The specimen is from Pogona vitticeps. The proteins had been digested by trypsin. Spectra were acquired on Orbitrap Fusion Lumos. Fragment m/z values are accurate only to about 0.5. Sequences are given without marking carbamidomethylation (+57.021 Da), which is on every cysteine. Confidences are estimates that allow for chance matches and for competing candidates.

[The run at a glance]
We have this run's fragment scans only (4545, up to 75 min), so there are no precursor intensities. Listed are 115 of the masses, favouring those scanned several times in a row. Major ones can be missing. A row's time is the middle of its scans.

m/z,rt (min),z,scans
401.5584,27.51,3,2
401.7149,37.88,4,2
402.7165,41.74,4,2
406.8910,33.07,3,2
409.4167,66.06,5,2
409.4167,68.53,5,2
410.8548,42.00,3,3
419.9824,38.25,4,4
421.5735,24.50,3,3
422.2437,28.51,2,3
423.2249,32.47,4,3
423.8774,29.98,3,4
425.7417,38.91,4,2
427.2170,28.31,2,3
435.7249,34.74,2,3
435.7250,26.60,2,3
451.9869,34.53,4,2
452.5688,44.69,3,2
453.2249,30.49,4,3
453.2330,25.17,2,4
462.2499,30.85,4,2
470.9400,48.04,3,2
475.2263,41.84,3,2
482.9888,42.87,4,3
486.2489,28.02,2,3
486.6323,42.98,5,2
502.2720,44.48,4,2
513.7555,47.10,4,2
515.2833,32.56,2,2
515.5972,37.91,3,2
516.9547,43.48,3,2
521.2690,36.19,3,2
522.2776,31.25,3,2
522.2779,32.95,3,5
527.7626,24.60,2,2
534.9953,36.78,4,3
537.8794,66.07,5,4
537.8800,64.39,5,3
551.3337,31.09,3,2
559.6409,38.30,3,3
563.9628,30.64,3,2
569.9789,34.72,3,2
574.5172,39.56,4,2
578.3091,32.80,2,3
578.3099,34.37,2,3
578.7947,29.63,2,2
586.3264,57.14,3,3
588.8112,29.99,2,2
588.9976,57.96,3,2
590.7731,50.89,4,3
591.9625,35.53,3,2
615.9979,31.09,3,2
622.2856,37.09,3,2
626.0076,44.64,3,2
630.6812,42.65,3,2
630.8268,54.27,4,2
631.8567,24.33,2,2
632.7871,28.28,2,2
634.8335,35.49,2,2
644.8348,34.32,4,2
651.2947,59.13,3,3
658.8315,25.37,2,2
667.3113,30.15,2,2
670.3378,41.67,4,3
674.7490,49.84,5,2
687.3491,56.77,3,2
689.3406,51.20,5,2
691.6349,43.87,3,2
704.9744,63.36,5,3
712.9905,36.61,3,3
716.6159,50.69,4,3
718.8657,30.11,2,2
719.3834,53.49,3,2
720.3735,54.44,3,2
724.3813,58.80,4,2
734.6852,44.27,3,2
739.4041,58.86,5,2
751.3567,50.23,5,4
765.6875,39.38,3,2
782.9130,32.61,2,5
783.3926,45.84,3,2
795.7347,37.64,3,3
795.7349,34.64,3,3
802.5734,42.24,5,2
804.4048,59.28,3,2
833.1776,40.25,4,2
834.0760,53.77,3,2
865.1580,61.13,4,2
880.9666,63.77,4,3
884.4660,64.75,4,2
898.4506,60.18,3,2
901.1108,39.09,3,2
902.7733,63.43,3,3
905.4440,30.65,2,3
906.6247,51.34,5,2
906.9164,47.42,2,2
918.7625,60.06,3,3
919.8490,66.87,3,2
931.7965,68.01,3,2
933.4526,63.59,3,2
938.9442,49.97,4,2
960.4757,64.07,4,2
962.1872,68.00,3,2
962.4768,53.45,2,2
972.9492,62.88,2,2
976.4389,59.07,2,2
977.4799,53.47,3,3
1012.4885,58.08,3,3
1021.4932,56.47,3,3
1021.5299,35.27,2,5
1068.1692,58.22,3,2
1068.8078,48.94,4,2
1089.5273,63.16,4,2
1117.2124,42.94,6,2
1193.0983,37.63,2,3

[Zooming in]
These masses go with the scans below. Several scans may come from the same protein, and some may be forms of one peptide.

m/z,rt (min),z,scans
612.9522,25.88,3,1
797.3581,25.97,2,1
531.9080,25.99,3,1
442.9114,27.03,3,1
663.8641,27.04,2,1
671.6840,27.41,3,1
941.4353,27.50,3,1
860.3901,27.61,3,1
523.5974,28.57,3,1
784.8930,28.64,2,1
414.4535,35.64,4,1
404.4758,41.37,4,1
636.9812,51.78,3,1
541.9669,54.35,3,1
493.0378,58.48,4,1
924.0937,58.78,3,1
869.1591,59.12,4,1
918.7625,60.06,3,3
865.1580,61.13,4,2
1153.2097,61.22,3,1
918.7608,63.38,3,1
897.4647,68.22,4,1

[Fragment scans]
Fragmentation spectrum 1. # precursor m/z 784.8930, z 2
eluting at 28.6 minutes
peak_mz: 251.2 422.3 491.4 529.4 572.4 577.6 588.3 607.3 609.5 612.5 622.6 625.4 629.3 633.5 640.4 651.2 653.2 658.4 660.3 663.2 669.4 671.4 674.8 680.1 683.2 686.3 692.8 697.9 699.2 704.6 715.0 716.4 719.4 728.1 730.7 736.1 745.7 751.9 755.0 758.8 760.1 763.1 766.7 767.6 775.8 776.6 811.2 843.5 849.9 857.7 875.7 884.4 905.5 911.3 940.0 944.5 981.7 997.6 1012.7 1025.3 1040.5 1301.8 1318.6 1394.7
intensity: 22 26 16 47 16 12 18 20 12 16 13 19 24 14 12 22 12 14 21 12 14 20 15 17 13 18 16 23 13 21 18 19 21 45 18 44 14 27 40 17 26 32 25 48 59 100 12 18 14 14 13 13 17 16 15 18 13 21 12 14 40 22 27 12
Fragment matches: 529.4 is y4, 658.4 is y5 +E, 857.7 is y7 +QA, 944.5 is y8 +S, 609.5 is y11^2 +GSE, 1318.6 is y12 +T, 251.2 is b2 +LH, 625.4 is b6, 911.3 is b9 +SQA, 1040.5 is b10 +E, 1394.7 is b13 +PRT, 640.4 is y5-H2O, 607.3 is b6-H2O, 775.8 is p-H2O^2
Best hit: LHTGSESQAEPRTR [99%]

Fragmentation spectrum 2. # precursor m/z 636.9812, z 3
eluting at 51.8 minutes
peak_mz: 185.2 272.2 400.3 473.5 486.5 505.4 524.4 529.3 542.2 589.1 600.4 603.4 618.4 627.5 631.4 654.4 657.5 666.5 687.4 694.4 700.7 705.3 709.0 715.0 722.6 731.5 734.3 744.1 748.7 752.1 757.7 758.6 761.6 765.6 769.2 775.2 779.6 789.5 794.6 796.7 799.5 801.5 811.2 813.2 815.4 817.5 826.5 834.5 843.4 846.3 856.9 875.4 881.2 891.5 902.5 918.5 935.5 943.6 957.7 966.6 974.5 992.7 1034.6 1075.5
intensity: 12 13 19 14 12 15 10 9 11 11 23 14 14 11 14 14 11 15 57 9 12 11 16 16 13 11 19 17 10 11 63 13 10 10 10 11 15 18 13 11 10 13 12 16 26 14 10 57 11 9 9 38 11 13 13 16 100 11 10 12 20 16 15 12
Fragment matches: 272.2 is y2 +PR, 486.5 is y4 +TL, 600.4 is y5 +N, 687.4 is y6 +S, 834.5 is y7 +F, 935.5 is y8 +T, 1034.6 is y9 +V, 769.2 is y13^2, 185.2 is b2 +SP, 875.4 is b8, 974.5 is b9 +V, 1075.5 is b10 +T, 817.5 is y7-NH3, 918.5 is y8-NH3
Best hit: SPMGKENMVTFSNTLPR [99%]

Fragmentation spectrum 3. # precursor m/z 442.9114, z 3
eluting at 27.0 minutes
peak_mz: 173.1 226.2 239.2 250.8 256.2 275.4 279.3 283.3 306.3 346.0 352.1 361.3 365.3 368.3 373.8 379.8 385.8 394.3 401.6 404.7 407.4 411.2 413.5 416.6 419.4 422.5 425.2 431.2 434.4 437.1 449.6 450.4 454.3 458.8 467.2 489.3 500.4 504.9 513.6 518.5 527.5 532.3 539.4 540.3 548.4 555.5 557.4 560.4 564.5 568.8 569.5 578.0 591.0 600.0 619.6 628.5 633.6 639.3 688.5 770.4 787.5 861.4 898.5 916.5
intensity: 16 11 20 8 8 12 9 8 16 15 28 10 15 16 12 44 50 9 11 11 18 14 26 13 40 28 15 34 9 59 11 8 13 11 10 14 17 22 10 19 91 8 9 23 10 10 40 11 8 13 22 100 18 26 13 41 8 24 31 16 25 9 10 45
Fragment matches: 275.4 is y2 +KK, 500.4 is y4 +PK, 250.8 is y4^2, 557.4 is y5 +G, 688.5 is y6 +M, 787.5 is y7 +V, 916.5 is y8 +E, 458.8 is y8^2, 527.5 is y9^2 +H, 578.0 is y10^2 +T, 628.5 is y11^2 +T, 419.4 is y11^3, 173.1 is b2 +AT, 411.2 is b4 +TH, 540.3 is b5 +E, 639.3 is b6 +V, 770.4 is b7 +M, 591.0 is b11^2, 539.4 is y5-H2O, 256.2 is b3-H2O, 385.8 is b7^2 or y10^3, 437.1 is p-H2O^3
Best hit: ATTHEVMGPKKK [99%]

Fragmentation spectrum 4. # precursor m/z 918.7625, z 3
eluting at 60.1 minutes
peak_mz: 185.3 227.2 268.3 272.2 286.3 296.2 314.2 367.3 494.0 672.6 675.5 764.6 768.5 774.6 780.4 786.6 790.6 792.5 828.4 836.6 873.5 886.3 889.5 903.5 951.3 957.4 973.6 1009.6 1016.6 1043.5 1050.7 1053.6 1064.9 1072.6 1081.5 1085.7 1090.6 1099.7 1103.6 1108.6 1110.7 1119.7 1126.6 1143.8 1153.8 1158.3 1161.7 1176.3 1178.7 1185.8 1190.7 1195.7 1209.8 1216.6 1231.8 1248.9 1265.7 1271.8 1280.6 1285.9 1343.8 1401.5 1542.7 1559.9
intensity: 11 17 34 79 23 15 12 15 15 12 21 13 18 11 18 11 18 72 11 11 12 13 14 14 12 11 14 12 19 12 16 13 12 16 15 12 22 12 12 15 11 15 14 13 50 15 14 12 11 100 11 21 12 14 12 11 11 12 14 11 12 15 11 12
Fragment matches: 272.2 is y2 +PR, 836.6 is y7, 1081.5 is y9 +NM, 1209.8 is y10 +K, 1280.6 is y11 +A, 1542.7 is y13 +FD, 1072.6 is y18^2, 1185.8 is y20^2 +PE, 1285.9 is y22^2 +TV, 185.3 is b2 +AL, 286.3 is b3 +T, 268.3 is b3-H2O, 367.3 is b4-H2O, 1195.7 is b11-NH3, 764.6 is b14-H2O^2, 951.3 is b17-H2O^2, 1053.6 is a10
Best hit: ALTVPELTQQMFDAKNMM(ox)AACDPR [75%] or ALTVPELTQQMFDSKNMMAACDPR [10%] or ALTVPELTQQMFDAKNM(ox)MAACDPR [10%]

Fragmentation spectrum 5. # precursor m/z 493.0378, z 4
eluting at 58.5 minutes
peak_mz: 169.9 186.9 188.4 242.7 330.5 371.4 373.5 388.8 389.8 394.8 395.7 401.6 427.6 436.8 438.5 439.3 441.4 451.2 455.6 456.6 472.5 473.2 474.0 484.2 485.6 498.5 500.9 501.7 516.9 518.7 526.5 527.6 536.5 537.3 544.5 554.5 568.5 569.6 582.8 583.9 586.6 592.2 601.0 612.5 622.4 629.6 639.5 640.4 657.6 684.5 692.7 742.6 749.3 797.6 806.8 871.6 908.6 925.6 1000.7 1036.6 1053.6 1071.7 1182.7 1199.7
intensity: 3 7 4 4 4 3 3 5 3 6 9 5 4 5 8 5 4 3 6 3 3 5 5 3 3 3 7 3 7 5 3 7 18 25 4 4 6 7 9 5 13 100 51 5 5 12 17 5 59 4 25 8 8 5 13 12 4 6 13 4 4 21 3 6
Fragment matches: 629.6 is y5, 742.6 is y6 +I, 871.6 is y7 +E, 1000.7 is y8 +E, 1071.7 is y9 +A, 536.5 is y9^2, 1199.7 is y10 +Q, 692.7 is y12^2 +AI, 749.3 is y13^2 +I, 806.8 is y14^2 +D, 473.2 is b5, 586.6 is b6 +I, 498.5 is y4-H2O, 612.5 is y5-NH3, 639.5 is b7-H2O
Best hit: GQATDIAIQAEEILKLKK [99%]

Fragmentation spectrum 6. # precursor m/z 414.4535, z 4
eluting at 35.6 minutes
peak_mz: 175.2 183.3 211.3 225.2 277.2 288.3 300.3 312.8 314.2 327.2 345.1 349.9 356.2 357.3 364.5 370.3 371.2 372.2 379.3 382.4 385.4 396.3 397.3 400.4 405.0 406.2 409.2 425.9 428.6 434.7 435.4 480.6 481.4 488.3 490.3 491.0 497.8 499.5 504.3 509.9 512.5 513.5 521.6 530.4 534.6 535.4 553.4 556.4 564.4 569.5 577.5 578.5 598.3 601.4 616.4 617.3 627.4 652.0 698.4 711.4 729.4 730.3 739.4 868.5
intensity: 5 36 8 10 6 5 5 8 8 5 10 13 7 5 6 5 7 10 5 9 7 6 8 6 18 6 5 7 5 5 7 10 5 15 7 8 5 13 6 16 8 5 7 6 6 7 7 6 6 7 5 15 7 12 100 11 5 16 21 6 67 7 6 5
Fragment matches: 175.2 is y1 +R, 288.3 is y2 +L, 553.4 is y4 +HK, 312.8 is y5^2 +A, 739.4 is y6 +D, 868.5 is y7 +E, 499.5 is y8^2 +E, 578.5 is y10^2 +SA, 652.0 is y11^2 +F, 480.6 is y12^3 +H, 509.9 is y13^3 +S
Best hit: GASHFSAEEDAHKLR [99%]

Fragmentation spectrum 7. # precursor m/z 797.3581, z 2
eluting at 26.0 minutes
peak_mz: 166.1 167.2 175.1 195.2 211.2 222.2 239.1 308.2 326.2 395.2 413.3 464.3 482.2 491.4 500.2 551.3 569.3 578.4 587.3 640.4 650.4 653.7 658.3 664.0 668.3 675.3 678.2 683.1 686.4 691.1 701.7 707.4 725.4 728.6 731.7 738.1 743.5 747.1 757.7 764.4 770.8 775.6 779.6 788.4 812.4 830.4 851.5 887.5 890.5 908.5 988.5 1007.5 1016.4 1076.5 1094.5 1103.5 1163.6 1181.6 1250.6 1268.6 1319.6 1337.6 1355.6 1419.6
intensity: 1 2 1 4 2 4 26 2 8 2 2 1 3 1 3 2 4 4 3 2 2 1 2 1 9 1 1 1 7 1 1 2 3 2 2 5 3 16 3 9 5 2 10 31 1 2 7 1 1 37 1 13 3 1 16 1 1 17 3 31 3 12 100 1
Fragment matches: 175.1 is y1 +R, 578.4 is y5, 707.4 is y6 +E, 764.4 is y7 +G, 851.5 is y8 +S, 908.5 is y9 +G, 1007.5 is y10 +V, 1094.5 is y11 +S, 1181.6 is y12 +S, 1268.6 is y13 +S, 1355.6 is y14 +S, 747.1 is y15^2 +H, 239.1 is b2 +TH, 326.2 is b3 +S, 413.3 is b4 +S, 500.2 is b5 +S, 587.3 is b6 +S, 686.4 is b7 +V, 743.5 is b8 +G, 830.4 is b9 +S, 1016.4 is b11 +GE, 1103.5 is b12 +S, 1419.6 is b15 +SQT, 1250.6 is y13-H2O, 1337.6 is y14-H2O, 738.1 is y15-H2O^2, 222.2 is b2-NH3, 395.2 is b4-H2O, 482.2 is b5-H2O, 569.3 is b6-H2O, 668.3 is b7-H2O, 725.4 is b8-H2O, 812.4 is b9-H2O, 211.2 is a2, 658.3 is a7, 788.4 is p-H2O^2
Best hit: THSSSSVGSGESSQTR [99%]

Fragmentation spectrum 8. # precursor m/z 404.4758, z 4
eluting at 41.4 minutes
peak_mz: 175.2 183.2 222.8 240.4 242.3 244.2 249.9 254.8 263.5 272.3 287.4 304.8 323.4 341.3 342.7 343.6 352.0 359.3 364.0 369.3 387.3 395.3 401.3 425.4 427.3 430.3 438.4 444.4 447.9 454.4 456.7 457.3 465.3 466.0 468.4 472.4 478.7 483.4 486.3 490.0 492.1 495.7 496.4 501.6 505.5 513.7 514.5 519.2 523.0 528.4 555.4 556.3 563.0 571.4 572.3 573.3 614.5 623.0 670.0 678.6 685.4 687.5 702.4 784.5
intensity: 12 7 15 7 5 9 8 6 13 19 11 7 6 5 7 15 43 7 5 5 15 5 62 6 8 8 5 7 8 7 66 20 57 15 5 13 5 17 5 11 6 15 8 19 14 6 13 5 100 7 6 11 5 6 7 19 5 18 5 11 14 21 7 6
Fragment matches: 175.2 is y1 +R, 222.8 is y3^2 +LR, 573.3 is y4 +E, 287.4 is y4^2, 702.4 is y5 +E, 352.0 is y5^2, 401.3 is y6^2 +V, 465.3 is y7^2 +Q, 523.0 is y8^2 +D, 623.0 is y10^2 +TV, 687.5 is y11^2 +E, 501.6 is y12^3 +K, 242.3 is b2 +IK, 472.4 is b4 +ET, 571.4 is b5 +V, 457.3 is b8^2 +DQV, 427.3 is y3-NH3, 555.4 is y4-H2O, 556.3 is y4-NH3, 685.4 is y5-NH3, 454.4 is b4-H2O
Best hit: IKETVDQVEELRR [99%]

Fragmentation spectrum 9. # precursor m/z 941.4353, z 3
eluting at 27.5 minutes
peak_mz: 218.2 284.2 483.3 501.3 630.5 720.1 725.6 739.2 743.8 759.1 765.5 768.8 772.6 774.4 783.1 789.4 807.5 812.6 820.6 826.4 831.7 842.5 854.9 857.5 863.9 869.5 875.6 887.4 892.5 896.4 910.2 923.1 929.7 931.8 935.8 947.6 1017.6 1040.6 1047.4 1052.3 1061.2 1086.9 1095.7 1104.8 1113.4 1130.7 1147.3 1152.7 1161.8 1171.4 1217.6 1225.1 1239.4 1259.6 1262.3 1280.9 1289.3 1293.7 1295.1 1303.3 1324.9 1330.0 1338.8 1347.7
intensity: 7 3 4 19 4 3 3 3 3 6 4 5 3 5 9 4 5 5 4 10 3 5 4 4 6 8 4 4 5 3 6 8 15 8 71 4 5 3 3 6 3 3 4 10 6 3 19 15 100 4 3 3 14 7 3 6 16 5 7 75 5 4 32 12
Fragment matches: 218.2 is y2 +AK, 501.3 is y5 +PGE, 789.4 is y8 +SSN, 739.2 is y14^2, 875.6 is y17^2 +GES, 947.6 is y19^2 +GS, 1040.6 is y21^2 +SV, 929.7 is b9, 1130.7 is b12 +GSG, 1259.6 is b13 +E, 1017.6 is b20^2, 1061.2 is b21^2 +S, 1104.8 is b22^2 +S, 1161.8 is b23^2 +N, 826.4 is b25^3 +PG, 1303.3 is b26^2 +E, 1338.8 is b27^2 +A, 483.3 is y5-H2O, 1152.7 is b23-H2O^2, 935.8 is p-H2O^3
Best hit: SRTHSSSSVGSGESSQTRSQSSNPGEAK [99%]

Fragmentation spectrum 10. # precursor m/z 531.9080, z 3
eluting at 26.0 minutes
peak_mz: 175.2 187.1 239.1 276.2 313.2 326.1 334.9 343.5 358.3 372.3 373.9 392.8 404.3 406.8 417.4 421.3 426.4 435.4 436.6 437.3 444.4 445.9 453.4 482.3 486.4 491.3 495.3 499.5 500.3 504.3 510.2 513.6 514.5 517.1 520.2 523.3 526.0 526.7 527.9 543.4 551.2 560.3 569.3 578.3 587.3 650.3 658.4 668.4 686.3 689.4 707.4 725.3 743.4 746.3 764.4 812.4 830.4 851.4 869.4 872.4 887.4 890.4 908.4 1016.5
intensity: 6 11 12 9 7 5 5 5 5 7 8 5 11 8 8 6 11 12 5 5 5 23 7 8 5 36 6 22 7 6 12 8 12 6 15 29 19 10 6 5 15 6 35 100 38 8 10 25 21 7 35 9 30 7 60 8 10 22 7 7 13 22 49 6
The same neutral mass as scan 7, at another charge and at about the same time. Recurring here: that scan's b9, b11, y1, y5, y6, y7, y8 and y9.
Fragment matches: 175.2 is y1 +R, 276.2 is y2 +T, 404.3 is y3 +Q, 491.3 is y4 +S, 578.3 is y5 +S, 707.4 is y6 +E, 764.4 is y7 +G, 851.4 is y8 +S, 426.4 is y8^2, 908.4 is y9 +G, 504.3 is y10^2 +V, 239.1 is b2 +TH, 326.1 is b3 +S, 587.3 is b6 +SSS, 686.3 is b7 +V, 743.4 is b8 +G, 372.3 is b8^2, 830.4 is b9 +S, 887.4 is b10 +G, 444.4 is b10^2, 1016.5 is b11 +E, 560.3 is y5-H2O, 689.4 is y6-H2O, 746.3 is y7-H2O, 417.4 is y8-H2O^2, 890.4 is y9-H2O, 445.9 is y9-H2O^2, 495.3 is y10-H2O^2, 482.3 is b5-H2O, 569.3 is b6-H2O, 668.4 is b7-H2O, 725.3 is b8-H2O, 812.4 is b9-H2O, 406.8 is b9-H2O^2, 869.4 is b10-H2O, 435.4 is b10-H2O^2, 526.0 is p-H2O^3
Best hit: THSSSSVGSGESSQTR [99%]

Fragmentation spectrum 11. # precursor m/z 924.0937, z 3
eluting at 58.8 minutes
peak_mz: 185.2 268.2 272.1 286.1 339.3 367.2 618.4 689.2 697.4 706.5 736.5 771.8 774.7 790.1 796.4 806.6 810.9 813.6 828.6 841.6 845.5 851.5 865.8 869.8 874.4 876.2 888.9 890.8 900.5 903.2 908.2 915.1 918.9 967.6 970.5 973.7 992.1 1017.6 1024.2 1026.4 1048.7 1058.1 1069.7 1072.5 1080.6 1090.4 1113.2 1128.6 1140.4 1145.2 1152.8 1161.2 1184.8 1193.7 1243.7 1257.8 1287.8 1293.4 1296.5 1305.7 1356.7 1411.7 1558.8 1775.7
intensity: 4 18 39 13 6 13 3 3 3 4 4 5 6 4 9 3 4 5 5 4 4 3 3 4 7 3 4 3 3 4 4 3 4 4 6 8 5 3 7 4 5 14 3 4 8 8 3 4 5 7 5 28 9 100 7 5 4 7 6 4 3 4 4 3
Fragment matches: 272.1 is y2 +PR, 618.4 is y5 +ACD, 689.2 is y6 +A, 1296.5 is y11, 1411.7 is y12 +D, 1558.8 is y13 +F, 973.7 is y16^2 +QQM, 1024.2 is y17^2 +T, 1080.6 is y18^2 +L, 1145.2 is y19^2 +E, 1193.7 is y20^2 +P, 796.4 is y20^3, 185.2 is b2 +AL, 286.1 is b3 +T, 268.2 is b3-H2O, 367.2 is b4-H2O
Best hit: ALTVPELTQQMFDSKNMM(ox)AACDPR [50%] or ALTVPELTQQMFDSKNM(ox)MAACDPR [50%]
The doubt is over which residue is modified.

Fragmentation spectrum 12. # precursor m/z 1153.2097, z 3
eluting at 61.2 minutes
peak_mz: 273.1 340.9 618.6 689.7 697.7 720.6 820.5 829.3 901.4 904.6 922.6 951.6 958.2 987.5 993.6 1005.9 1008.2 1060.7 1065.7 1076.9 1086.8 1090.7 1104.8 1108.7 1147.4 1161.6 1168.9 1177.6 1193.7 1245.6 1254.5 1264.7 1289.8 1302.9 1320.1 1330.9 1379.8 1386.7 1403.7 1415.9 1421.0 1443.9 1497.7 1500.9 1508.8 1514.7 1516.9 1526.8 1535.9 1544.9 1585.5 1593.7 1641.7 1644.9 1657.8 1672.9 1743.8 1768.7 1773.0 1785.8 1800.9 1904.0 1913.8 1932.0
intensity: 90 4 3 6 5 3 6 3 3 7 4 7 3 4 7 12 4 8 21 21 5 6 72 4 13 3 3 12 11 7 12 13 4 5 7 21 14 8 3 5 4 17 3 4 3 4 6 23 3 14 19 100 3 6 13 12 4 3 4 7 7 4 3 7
Fragment matches: 618.6 is y5, 689.7 is y6 +A, 820.5 is y7 +M, 951.6 is y8 +M, 1065.7 is y9 +N, 1193.7 is y10 +K, 1264.7 is y11 +A, 1379.8 is y12 +D, 1526.8 is y13 +F, 1785.8 is y15 +QM, 1913.8 is y16 +Q, 1008.2 is y17^2 +T, 1177.6 is y20^2 +PEL, 1593.7 is y27^2, 273.1 is b3 +GSQ, 720.6 is b6 +QYR, 904.6 is b8 +AL, 1005.9 is b9 +T, 1104.8 is b10 +V, 1330.9 is b12 +PE, 1443.9 is b13 +L, 1544.9 is b14 +T, 1672.9 is b15 +Q, 1800.9 is b16 +Q, 901.4 is b16^2, 1932.0 is b17 +M, 1254.5 is b22^2, 1320.1 is b23^2 +M, 1421.0 is b25^2 +MA, 1508.8 is y13-H2O, 1086.8 is b10-H2O, 1076.9 is a10, 1302.9 is a12, 1415.9 is a13, 1657.8 is y14 or y28^2, 1147.4 is p-H2O^3
Best hit: GSQQYRALTVPELTQQMFDAKNMMAACDPR [99%]

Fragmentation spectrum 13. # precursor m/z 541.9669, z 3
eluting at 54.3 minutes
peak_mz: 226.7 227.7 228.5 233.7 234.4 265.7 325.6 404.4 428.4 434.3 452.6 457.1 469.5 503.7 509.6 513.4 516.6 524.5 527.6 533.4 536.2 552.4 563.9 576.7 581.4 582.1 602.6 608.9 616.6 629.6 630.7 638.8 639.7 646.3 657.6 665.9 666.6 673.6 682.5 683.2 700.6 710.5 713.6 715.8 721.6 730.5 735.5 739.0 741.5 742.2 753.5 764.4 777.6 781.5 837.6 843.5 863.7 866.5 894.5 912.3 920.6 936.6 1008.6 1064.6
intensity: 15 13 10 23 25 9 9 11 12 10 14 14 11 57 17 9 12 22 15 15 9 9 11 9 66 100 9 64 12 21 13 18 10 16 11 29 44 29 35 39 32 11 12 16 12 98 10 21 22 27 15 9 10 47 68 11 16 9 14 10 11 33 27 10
Fragment matches: 629.6 is y5, 700.6 is y6 +A, 837.6 is y7 +H, 936.6 is y8 +V, 1064.6 is y9 +Q, 581.4 is y10^2 +P, 638.8 is y11^2 +D, 682.5 is y12^2 +S, 739.0 is y13^2 +L, 536.2 is p-H2O^3
Best hit: FLSDPQVHAILVER [99%]

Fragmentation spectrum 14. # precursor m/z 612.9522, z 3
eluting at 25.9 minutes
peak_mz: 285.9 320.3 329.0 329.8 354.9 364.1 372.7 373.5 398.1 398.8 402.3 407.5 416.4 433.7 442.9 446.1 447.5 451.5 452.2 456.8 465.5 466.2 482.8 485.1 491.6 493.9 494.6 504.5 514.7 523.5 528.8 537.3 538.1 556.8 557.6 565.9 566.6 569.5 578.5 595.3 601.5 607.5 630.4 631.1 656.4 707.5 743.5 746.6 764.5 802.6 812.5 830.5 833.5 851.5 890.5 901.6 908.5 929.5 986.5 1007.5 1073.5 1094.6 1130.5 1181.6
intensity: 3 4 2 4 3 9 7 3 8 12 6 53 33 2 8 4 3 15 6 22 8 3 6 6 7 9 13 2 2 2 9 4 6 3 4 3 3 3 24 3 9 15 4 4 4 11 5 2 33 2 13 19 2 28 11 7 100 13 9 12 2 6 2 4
Against scan 10, the neutral mass is about 243.13 Da heavier. Shared peaks include scan 10's y5, y6, y7, y8, y9 and y10^2. Shifted by that mass, divided by the ion's charge: scan 10's b3 to 569.5 (b5 here), b6 to 830.5 (b8 here), b7 to 929.5 (b9 here), b8 to 986.5 (b10 here), b8^2 to 493.9 (b10^2 here).
Fragment matches: 578.5 is y5, 707.5 is y6 +E, 764.5 is y7 +G, 851.5 is y8 +S, 908.5 is y9 +G, 1007.5 is y10 +V, 504.5 is y10^2, 1094.6 is y11 +S, 1181.6 is y12 +S, 569.5 is b5, 656.4 is b6 +S, 743.5 is b7 +S, 830.5 is b8 +S, 929.5 is b9 +V, 465.5 is b9^2, 986.5 is b10 +G, 493.9 is b10^2, 1073.5 is b11 +S, 537.3 is b11^2, 1130.5 is b12 +G, 565.9 is b12^2, 630.4 is b13^2 +E, 833.5 is y8-H2O, 890.5 is y9-H2O, 812.5 is b8-H2O
Best hit: SRTHSSSSVGSGESSQTR [99%]

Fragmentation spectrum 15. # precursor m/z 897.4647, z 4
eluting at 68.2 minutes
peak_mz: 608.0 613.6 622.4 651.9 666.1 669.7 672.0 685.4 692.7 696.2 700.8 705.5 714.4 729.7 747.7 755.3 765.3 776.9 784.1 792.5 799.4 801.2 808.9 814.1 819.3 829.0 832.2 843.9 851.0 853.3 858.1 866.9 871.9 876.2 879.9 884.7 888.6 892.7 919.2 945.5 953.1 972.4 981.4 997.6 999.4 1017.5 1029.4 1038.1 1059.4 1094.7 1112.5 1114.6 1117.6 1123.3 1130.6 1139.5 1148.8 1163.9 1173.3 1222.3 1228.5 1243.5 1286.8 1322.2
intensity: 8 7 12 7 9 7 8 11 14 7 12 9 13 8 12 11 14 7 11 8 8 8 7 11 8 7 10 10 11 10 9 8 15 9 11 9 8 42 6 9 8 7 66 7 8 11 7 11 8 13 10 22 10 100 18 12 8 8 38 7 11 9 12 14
Fragment matches: 1117.6 is y10, 981.4 is y19^2, 1094.7 is y21^2 +NL, 1123.3 is y22^2 +G, 858.1 is y25^3 +NLV, 1130.6 is b12, 1243.5 is b13 +L, 1112.5 is b12-H2O, 832.2 is b9 or y7, 945.5 is y8 or b10
Best hit: GIGSDLDSSLANLVGNLGISATASKKGDLQWNAGEK [90%]

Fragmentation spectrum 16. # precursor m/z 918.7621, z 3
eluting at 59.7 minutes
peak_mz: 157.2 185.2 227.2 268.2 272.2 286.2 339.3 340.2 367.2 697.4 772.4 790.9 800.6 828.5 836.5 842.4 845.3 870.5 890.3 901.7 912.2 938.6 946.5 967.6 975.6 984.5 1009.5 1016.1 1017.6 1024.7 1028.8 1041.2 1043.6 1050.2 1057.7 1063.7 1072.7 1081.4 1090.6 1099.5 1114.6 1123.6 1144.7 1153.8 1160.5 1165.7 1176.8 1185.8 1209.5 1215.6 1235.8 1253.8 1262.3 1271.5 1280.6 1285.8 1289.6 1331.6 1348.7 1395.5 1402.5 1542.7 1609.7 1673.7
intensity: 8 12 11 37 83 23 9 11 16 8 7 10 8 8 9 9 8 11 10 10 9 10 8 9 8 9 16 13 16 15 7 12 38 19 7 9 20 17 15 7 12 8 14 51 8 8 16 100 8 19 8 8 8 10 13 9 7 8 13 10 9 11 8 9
Fragment matches: 272.2 is y2 +PR, 836.5 is y7, 1081.4 is y9 +NM, 1209.5 is y10 +K, 1280.6 is y11 +A, 1395.5 is y12 +D, 1542.7 is y13 +F, 1673.7 is y14 +M, 901.7 is y15^2 +Q, 1016.1 is y17^2 +TQ, 1072.7 is y18^2 +L, 1185.8 is y20^2 +PE, 790.9 is y20^3, 1285.8 is y22^2 +TV, 185.2 is b2 +AL, 286.2 is b3 +T, 1176.8 is y20-H2O^2, 268.2 is b3-H2O, 367.2 is b4-H2O, 1024.7 is b18-H2O^2, 157.2 is a2 or y1-H2O, 828.5 is b15-H2O^2 or y14-H2O^2, 1063.7 is b10-H2O or y18-H2O^2
Best hit: ALTVPELTQQMFDAKNMM(ox)AACDPR [90%] or ALTVPELTQQMFDAKNM(ox)MAACDPR [10%]
The doubt is over which residue is modified.

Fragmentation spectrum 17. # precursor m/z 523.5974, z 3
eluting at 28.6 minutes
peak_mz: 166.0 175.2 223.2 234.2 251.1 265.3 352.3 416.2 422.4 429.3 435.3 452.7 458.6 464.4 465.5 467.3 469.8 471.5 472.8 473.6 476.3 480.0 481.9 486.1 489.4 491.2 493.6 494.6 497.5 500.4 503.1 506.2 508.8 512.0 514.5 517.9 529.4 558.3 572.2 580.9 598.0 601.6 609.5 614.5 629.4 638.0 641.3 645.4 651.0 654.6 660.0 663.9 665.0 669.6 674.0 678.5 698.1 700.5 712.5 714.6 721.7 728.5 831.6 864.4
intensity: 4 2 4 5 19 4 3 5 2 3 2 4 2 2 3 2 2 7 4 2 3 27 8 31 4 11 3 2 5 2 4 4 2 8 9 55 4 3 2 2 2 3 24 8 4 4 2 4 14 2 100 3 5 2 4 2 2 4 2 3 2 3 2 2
The same neutral mass as scan 1, in a different charge state and at about the same time. The peaks in common include that scan's b2, y4 and y11^2.
Fragment matches: 175.2 is y1 +R, 529.4 is y4 +PRT, 429.3 is y7^2 +QAE, 472.8 is y8^2 +S, 580.9 is y10^2 +SE, 609.5 is y11^2 +G, 660.0 is y12^2 +T, 728.5 is y13^2 +H, 486.1 is y13^3, 251.1 is b2 +LH, 352.3 is b3 +T, 651.0 is y12-H2O^2, 480.0 is y13-H2O^3, 512.0 is b10-H2O^2, 223.2 is a2, 517.9 is p-H2O^3
Best hit: LHTGSESQAEPRTR [99%]

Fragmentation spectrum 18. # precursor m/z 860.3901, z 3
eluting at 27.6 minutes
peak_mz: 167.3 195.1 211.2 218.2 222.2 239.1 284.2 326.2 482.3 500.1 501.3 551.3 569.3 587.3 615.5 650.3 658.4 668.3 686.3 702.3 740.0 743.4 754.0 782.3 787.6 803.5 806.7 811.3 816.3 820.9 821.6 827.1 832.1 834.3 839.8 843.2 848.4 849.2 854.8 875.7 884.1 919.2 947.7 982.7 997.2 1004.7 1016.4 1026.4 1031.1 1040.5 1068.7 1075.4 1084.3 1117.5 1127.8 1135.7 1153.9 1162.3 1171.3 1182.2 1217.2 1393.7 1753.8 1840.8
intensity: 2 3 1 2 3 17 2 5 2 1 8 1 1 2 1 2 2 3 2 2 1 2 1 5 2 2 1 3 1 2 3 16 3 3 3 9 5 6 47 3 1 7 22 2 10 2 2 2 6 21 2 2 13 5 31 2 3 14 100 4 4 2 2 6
Relative to scan 9, the neutral mass is about 243.14 Da lighter. Shared peaks include that scan's y2, y5, y17^2 and y19^2. Shifted by that mass, divided by the ion's charge: that scan's b9 to 686.3 (b7 here), b13 to 1016.4 (b11 here), b27^2 to 1217.2 (b25^2 here), y21^2 to 919.2 (y18^2 here).
Fragment matches: 218.2 is y2 +AK, 501.3 is y5 +PGE, 875.7 is y17^2, 919.2 is y18^2 +S, 947.7 is y19^2 +G, 997.2 is y20^2 +V, 1084.3 is y22^2 +SS, 1127.8 is y23^2 +S, 1171.3 is y24^2 +S, 827.1 is y25^3 +H, 239.1 is b2 +TH, 326.2 is b3 +S, 686.3 is b7, 1016.4 is b11, 832.1 is b17^2, 1217.2 is b25^2, 1162.3 is y24-H2O^2, 668.3 is b7-H2O, 1031.1 is b21-H2O^2, 854.8 is p-H2O^3
Best hit: THSSSSVGSGESSQTRSQSSNPGEAK [99%]

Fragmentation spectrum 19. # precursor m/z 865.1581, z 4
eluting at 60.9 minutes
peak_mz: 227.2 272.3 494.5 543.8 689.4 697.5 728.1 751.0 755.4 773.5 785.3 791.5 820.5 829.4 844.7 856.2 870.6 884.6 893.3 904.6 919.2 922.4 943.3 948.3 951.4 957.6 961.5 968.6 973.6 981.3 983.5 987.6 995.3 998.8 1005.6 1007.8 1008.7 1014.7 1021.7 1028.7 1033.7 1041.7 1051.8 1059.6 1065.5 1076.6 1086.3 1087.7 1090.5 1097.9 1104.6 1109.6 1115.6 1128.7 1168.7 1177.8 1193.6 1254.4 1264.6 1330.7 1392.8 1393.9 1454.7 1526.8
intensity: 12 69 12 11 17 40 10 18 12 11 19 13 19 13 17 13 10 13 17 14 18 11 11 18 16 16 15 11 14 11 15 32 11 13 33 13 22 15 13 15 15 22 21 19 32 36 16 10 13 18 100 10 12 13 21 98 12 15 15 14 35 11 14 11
The same neutral mass as scan 12, in a different charge state and at about the same time. Recurring here: that scan's y6, y7, y8, y9, y10, y11, y13 and y20^2.
Fragment matches: 272.3 is y2 +PR, 689.4 is y6, 820.5 is y7 +M, 951.4 is y8 +M, 1065.5 is y9 +N, 1193.6 is y10 +K, 1264.6 is y11 +A, 1526.8 is y13 +FD, 829.4 is y14^2 +M, 893.3 is y15^2 +Q, 1177.8 is y20^2, 791.5 is b7, 904.6 is b8 +L, 1005.6 is b9 +T, 1104.6 is b10 +V, 1330.7 is b12 +PE, 1097.9 is b19^2, 1254.4 is b22^2 +AKN, 1168.7 is y20-H2O^2, 987.6 is b9-H2O, 1087.7 is b10-NH3, 1076.6 is a10, 957.6 is y16^2 or b17-H2O^2
Best hit: GSQQYRALTVPELTQQMFDAKNMMAACDPR [99%]

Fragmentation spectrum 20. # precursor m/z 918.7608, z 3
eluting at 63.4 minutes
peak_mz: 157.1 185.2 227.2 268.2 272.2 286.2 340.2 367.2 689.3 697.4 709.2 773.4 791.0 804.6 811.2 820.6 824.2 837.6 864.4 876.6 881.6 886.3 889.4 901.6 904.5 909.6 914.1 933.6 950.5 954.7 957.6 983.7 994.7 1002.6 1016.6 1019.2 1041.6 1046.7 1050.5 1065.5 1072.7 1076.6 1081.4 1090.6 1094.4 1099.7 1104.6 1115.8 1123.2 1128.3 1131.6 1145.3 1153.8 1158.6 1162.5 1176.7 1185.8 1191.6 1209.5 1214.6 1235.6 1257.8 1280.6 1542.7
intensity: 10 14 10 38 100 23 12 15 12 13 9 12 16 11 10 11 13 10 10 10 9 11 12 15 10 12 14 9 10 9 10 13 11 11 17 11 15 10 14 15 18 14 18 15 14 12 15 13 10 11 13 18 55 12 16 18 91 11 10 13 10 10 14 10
Same precursor as scan 16, but 4 min later. A modification may sit on another residue here, which would move the fragments between the two sites. Shared peaks include that scan's y9, y10, y11, y13, y15^2, y18^2, y20^2 and y20^3.
Fragment matches: 272.2 is y2 +PR, 689.3 is y6, 1081.4 is y9 +NM(ox)M, 1209.5 is y10 +K, 1280.6 is y11 +A, 1542.7 is y13 +FD, 901.6 is y15^2 +QM, 1072.7 is y18^2 +LTQ, 1185.8 is y20^2 +PE, 791.0 is y20^3, 185.2 is b2 +AL, 286.2 is b3 +T, 773.4 is b14^2, 1104.6 is b20^2, 268.2 is b3-H2O, 367.2 is b4-H2O, 157.1 is a2 or y1-H2O, 837.6 is y14^2 or b15^2
Best hit: ALTVPELTQQMFDAKNM(ox)MAACDPR [60%] or ALTVPELTQQMFDSKNMMAACDPR [20%] or ALTVPELTQQMFDAKNMM(ox)AACDPR [20%]

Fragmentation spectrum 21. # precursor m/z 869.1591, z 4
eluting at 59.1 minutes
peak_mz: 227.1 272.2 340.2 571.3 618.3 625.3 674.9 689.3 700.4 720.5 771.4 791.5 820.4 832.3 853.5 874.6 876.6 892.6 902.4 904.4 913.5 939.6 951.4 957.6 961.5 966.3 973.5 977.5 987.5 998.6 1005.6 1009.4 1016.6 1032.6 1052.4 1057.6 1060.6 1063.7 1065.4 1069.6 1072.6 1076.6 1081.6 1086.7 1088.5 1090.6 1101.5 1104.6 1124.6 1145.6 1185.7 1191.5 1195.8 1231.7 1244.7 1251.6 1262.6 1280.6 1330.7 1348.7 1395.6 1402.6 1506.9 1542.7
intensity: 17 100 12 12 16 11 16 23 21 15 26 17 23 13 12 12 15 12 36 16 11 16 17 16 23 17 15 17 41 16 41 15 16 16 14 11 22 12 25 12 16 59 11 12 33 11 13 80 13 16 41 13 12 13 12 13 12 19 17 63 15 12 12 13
Fragment matches: 272.2 is y2 +PR, 618.3 is y5 +ACD, 689.3 is y6 +A, 820.4 is y7 +M, 951.4 is y8 +M, 1065.4 is y9 +N, 1280.6 is y11 +SK, 1395.6 is y12 +D, 1542.7 is y13 +F, 1072.6 is y18^2, 1185.7 is y20^2 +PE, 720.5 is b6, 791.5 is b7 +A, 904.4 is b8 +L, 1005.6 is b9 +T, 1104.6 is b10 +V, 1330.7 is b12 +PE, 987.5 is b9-H2O, 1086.7 is b10-H2O, 957.6 is b17-H2O^2, 1088.5 is b19-H2O^2, 977.5 is a9, 1076.6 is a10
Best hit: GSQQYRALTVPELTQQMFDSKNMMAACDPR [95%]

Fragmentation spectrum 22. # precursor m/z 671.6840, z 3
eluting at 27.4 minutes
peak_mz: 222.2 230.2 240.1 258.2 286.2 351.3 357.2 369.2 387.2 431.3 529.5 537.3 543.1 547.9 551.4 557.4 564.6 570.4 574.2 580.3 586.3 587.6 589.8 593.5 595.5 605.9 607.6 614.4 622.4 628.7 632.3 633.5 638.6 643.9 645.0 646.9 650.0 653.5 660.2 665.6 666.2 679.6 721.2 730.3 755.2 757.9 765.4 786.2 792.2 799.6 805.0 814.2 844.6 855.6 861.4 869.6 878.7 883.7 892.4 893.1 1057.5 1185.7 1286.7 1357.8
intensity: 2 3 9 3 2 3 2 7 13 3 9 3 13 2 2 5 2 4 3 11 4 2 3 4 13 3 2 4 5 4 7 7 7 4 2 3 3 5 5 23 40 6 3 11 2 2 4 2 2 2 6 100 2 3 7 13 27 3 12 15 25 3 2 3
Fragment matches: 632.3 is y6, 861.4 is y9 +GGD, 431.3 is y9^2, 1057.5 is y11 +PV, 529.5 is y11^2, 1185.7 is y12 +K, 593.5 is y12^2, 1286.7 is y13 +T, 643.9 is y13^2, 1357.8 is y14 +A, 679.6 is y14^2, 765.4 is y16^2 +AT, 814.2 is y17^2 +P, 543.1 is y17^3, 878.7 is y18^2 +E, 387.2 is b3 +EKE, 614.4 is y6-H2O, 240.1 is b2-H2O, 369.2 is b3-H2O, 230.2 is a2, 580.3 is b18^3 or y18-H2O^3, 730.3 is y15^2 or y7-NH3, 869.6 is b18^2 or y18-H2O^2, 665.6 is p-H2O^3
Best hit: EKEPATATKPVGGDKNGGTR [99%]

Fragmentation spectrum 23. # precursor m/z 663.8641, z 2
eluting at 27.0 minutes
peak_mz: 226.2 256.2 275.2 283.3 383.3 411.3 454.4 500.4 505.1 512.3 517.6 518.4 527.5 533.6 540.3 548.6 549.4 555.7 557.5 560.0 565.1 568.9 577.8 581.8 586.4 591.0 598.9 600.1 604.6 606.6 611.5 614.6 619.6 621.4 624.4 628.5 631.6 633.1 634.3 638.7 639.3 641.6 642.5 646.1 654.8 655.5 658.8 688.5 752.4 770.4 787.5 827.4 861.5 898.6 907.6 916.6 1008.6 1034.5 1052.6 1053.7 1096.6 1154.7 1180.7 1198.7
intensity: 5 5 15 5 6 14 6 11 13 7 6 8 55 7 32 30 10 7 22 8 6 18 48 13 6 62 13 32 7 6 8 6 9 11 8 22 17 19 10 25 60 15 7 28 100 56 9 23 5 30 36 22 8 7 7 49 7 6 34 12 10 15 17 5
The same neutral mass as scan 3, in a different charge state and at about the same time. The peaks in common include that scan's y4, y5, y6, y7, y8, y9^2, y10^2 and y11^2.
Fragment matches: 275.2 is y2 +KK, 500.4 is y4 +PK, 557.5 is y5 +G, 688.5 is y6 +M, 787.5 is y7 +V, 916.6 is y8 +E, 1053.7 is y9 +H, 527.5 is y9^2, 1154.7 is y10 +T, 577.8 is y10^2, 628.5 is y11^2 +T, 411.3 is b4, 540.3 is b5 +E, 639.3 is b6 +V, 770.4 is b7 +M, 827.4 is b8 +G, 1052.6 is b10 +PK, 1180.7 is b11 +K, 591.0 is b11^2, 898.6 is y8-H2O, 568.9 is y10-H2O^2, 619.6 is y11-H2O^2, 256.2 is b3-H2O, 621.4 is b6-H2O, 752.4 is b7-H2O, 1034.5 is b10-H2O, 383.3 is a4, 512.3 is a5, 611.5 is a6, 654.8 is p-H2O^2
Best hit: ATTHEVMGPKKK [99%]

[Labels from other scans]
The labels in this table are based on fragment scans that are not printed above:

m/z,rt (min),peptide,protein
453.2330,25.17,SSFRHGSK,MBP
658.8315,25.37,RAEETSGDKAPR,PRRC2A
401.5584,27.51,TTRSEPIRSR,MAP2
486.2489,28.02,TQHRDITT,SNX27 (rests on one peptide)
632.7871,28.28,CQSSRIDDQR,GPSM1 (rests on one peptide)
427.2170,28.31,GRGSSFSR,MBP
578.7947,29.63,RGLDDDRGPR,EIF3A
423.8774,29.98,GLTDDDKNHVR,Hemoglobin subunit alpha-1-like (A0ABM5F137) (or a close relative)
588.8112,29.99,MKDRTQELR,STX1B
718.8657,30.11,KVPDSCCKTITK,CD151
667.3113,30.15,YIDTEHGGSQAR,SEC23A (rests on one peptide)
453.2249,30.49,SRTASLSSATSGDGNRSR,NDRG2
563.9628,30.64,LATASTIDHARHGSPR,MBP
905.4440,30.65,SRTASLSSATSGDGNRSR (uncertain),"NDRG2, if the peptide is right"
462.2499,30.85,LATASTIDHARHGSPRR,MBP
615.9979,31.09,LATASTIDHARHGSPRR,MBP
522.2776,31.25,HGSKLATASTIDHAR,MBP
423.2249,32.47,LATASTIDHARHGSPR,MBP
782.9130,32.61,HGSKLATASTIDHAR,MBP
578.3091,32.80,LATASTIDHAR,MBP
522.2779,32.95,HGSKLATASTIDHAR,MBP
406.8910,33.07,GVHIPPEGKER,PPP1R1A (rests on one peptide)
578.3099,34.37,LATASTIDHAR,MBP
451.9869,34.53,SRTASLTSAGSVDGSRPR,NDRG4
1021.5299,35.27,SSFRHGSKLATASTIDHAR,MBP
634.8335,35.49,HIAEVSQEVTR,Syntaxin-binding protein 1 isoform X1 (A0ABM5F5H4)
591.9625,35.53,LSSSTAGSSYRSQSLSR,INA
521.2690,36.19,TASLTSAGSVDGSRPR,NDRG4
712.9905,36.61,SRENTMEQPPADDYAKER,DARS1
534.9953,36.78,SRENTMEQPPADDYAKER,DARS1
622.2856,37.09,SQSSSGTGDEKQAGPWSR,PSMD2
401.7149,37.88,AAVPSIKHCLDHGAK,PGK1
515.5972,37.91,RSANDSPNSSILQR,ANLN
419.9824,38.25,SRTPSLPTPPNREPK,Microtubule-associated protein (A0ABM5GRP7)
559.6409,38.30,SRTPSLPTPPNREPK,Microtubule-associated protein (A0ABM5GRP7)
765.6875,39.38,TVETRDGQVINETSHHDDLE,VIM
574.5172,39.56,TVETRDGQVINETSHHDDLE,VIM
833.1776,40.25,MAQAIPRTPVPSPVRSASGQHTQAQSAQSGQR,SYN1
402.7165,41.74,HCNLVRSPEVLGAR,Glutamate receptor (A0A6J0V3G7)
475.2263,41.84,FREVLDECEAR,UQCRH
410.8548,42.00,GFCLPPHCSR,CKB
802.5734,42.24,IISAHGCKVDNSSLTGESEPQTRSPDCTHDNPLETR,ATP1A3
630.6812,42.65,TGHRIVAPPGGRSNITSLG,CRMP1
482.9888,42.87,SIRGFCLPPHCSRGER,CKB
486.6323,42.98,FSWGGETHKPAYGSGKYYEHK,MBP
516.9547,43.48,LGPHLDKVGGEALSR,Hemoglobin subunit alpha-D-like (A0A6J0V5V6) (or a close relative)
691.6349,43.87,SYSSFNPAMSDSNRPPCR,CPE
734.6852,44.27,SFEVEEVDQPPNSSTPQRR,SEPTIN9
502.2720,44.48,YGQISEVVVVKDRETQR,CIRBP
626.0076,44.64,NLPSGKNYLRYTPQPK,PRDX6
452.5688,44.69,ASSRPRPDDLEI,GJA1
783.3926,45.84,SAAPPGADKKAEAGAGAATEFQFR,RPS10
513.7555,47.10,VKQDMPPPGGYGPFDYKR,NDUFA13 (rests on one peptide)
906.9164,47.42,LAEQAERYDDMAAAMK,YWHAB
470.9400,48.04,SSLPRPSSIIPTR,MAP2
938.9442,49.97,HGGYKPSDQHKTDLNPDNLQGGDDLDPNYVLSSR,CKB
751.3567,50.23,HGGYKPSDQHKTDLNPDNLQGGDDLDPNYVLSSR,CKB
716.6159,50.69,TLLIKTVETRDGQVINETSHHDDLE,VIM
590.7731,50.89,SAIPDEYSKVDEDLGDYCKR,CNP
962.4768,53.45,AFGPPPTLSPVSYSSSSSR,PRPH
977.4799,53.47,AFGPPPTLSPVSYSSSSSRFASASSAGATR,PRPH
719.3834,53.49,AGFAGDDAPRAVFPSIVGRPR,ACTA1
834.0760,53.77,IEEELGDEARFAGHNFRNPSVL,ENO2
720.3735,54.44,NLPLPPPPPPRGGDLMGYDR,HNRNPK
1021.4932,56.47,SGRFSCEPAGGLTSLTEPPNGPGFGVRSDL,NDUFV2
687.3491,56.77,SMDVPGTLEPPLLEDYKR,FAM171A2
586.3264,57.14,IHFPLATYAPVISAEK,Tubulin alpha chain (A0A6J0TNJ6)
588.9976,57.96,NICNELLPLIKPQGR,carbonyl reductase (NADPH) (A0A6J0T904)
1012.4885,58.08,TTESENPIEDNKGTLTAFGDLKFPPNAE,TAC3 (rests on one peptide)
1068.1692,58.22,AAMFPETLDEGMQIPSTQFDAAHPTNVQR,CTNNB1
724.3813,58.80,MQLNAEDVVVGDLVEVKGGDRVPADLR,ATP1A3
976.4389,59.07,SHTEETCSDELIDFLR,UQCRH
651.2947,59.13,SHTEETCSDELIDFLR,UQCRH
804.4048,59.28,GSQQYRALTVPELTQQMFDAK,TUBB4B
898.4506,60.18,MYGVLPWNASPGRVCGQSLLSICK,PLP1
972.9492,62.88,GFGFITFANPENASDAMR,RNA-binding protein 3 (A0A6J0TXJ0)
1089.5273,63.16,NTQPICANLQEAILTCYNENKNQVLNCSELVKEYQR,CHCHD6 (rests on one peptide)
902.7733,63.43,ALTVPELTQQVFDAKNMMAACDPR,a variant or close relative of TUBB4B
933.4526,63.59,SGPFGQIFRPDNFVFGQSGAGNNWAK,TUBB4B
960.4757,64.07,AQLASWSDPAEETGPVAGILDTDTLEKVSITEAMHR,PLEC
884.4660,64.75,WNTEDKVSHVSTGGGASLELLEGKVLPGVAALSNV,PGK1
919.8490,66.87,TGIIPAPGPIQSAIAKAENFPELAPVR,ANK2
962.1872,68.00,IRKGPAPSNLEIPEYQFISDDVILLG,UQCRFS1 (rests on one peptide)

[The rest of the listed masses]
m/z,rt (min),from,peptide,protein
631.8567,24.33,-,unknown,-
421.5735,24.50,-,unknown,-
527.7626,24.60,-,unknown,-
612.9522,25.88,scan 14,SRTHSSSSVGSGESSQTR,NDRG3
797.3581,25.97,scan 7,THSSSSVGSGESSQTR,NDRG3
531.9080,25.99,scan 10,THSSSSVGSGESSQTR,NDRG3
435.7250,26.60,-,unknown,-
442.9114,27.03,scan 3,ATTHEVMGPKKK,SNAP91
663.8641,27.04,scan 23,ATTHEVMGPKKK,SNAP91
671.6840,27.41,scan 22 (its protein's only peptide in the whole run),EKEPATATKPVGGDKNGGTR,RPL6 (rests on one peptide)
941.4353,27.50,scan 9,SRTHSSSSVGSGESSQTRSQSSNPGEAK,NDRG3
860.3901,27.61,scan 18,THSSSSVGSGESSQTRSQSSNPGEAK,NDRG3
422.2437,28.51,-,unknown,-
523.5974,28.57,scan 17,LHTGSESQAEPRTR,RAP1GAP2
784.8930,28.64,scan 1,LHTGSESQAEPRTR,RAP1GAP2
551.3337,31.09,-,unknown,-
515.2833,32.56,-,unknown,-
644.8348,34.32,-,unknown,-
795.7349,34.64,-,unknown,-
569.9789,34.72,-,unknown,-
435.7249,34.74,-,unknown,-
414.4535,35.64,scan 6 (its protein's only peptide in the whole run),GASHFSAEEDAHKLR,ANXA4 (rests on one peptide)
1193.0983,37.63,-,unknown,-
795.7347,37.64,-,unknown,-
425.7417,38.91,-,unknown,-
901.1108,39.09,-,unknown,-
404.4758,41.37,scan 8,IKETVDQVEELRR,DYNC1H1
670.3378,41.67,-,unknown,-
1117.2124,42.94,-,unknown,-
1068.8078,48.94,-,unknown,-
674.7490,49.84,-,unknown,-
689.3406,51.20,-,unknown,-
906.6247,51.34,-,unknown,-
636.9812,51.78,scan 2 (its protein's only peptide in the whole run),SPMGKENMVTFSNTLPR,PLPPR4 (rests on one peptide)
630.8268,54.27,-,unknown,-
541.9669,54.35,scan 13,FLSDPQVHAILVER,DYNC1H1
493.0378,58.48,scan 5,GQATDIAIQAEEILKLKK,CLPP
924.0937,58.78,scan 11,ALTVPELTQQMFDSKNMM(ox)AACDPR (site uncertain),a variant or close relative of TUBB4B
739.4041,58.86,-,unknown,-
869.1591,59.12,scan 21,GSQQYRALTVPELTQQMFDSKNMMAACDPR,a variant or close relative of TUBB4B
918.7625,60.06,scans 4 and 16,ALTVPELTQQMFDAKNMM(ox)AACDPR (site uncertain),TUBB4B
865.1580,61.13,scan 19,GSQQYRALTVPELTQQMFDAKNMMAACDPR,TUBB4B
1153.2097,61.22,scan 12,GSQQYRALTVPELTQQMFDAKNMMAACDPR,TUBB4B
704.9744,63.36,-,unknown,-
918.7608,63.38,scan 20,ALTVPELTQQMFDAKNM(ox)MAACDPR (uncertain),"TUBB4B, if the peptide is right"
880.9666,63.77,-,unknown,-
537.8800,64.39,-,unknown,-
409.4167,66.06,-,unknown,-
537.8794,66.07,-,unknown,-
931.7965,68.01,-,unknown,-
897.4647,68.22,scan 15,GIGSDLDSSLANLVGNLGISATASKKGDLQWNAGEK,SNAP91
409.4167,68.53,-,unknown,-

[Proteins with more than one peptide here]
- Scans 3, 15 and 23: 2 peptides of Clathrin coat assembly protein AP180 isoform X2 (SNAP91, A0A6J0TLJ6). These scans cover residues 29-40 and 755-790 of its 907 residues.
- Scans 7, 9, 10, 14 and 18: 4 peptides of Protein NDRG3 isoform X1 (NDRG3, A0A6J0ST60). These scans cover residues 340-367 of its 387 residues.
- Scans 8 and 13: 2 peptides of Cytoplasmic dynein 1 heavy chain 1 isoform X1 (DYNC1H1, A0ABM5FBK1). These scans cover residues 79-92 and 3219-3231 of its 4657 residues.
- Scans 11, 12, 16, 19 and 21: 4 peptides of Tubulin beta chain (TUBB4B, A0A6J0V2P6) or of its close relatives. Scans 4 and 20 may belong here too.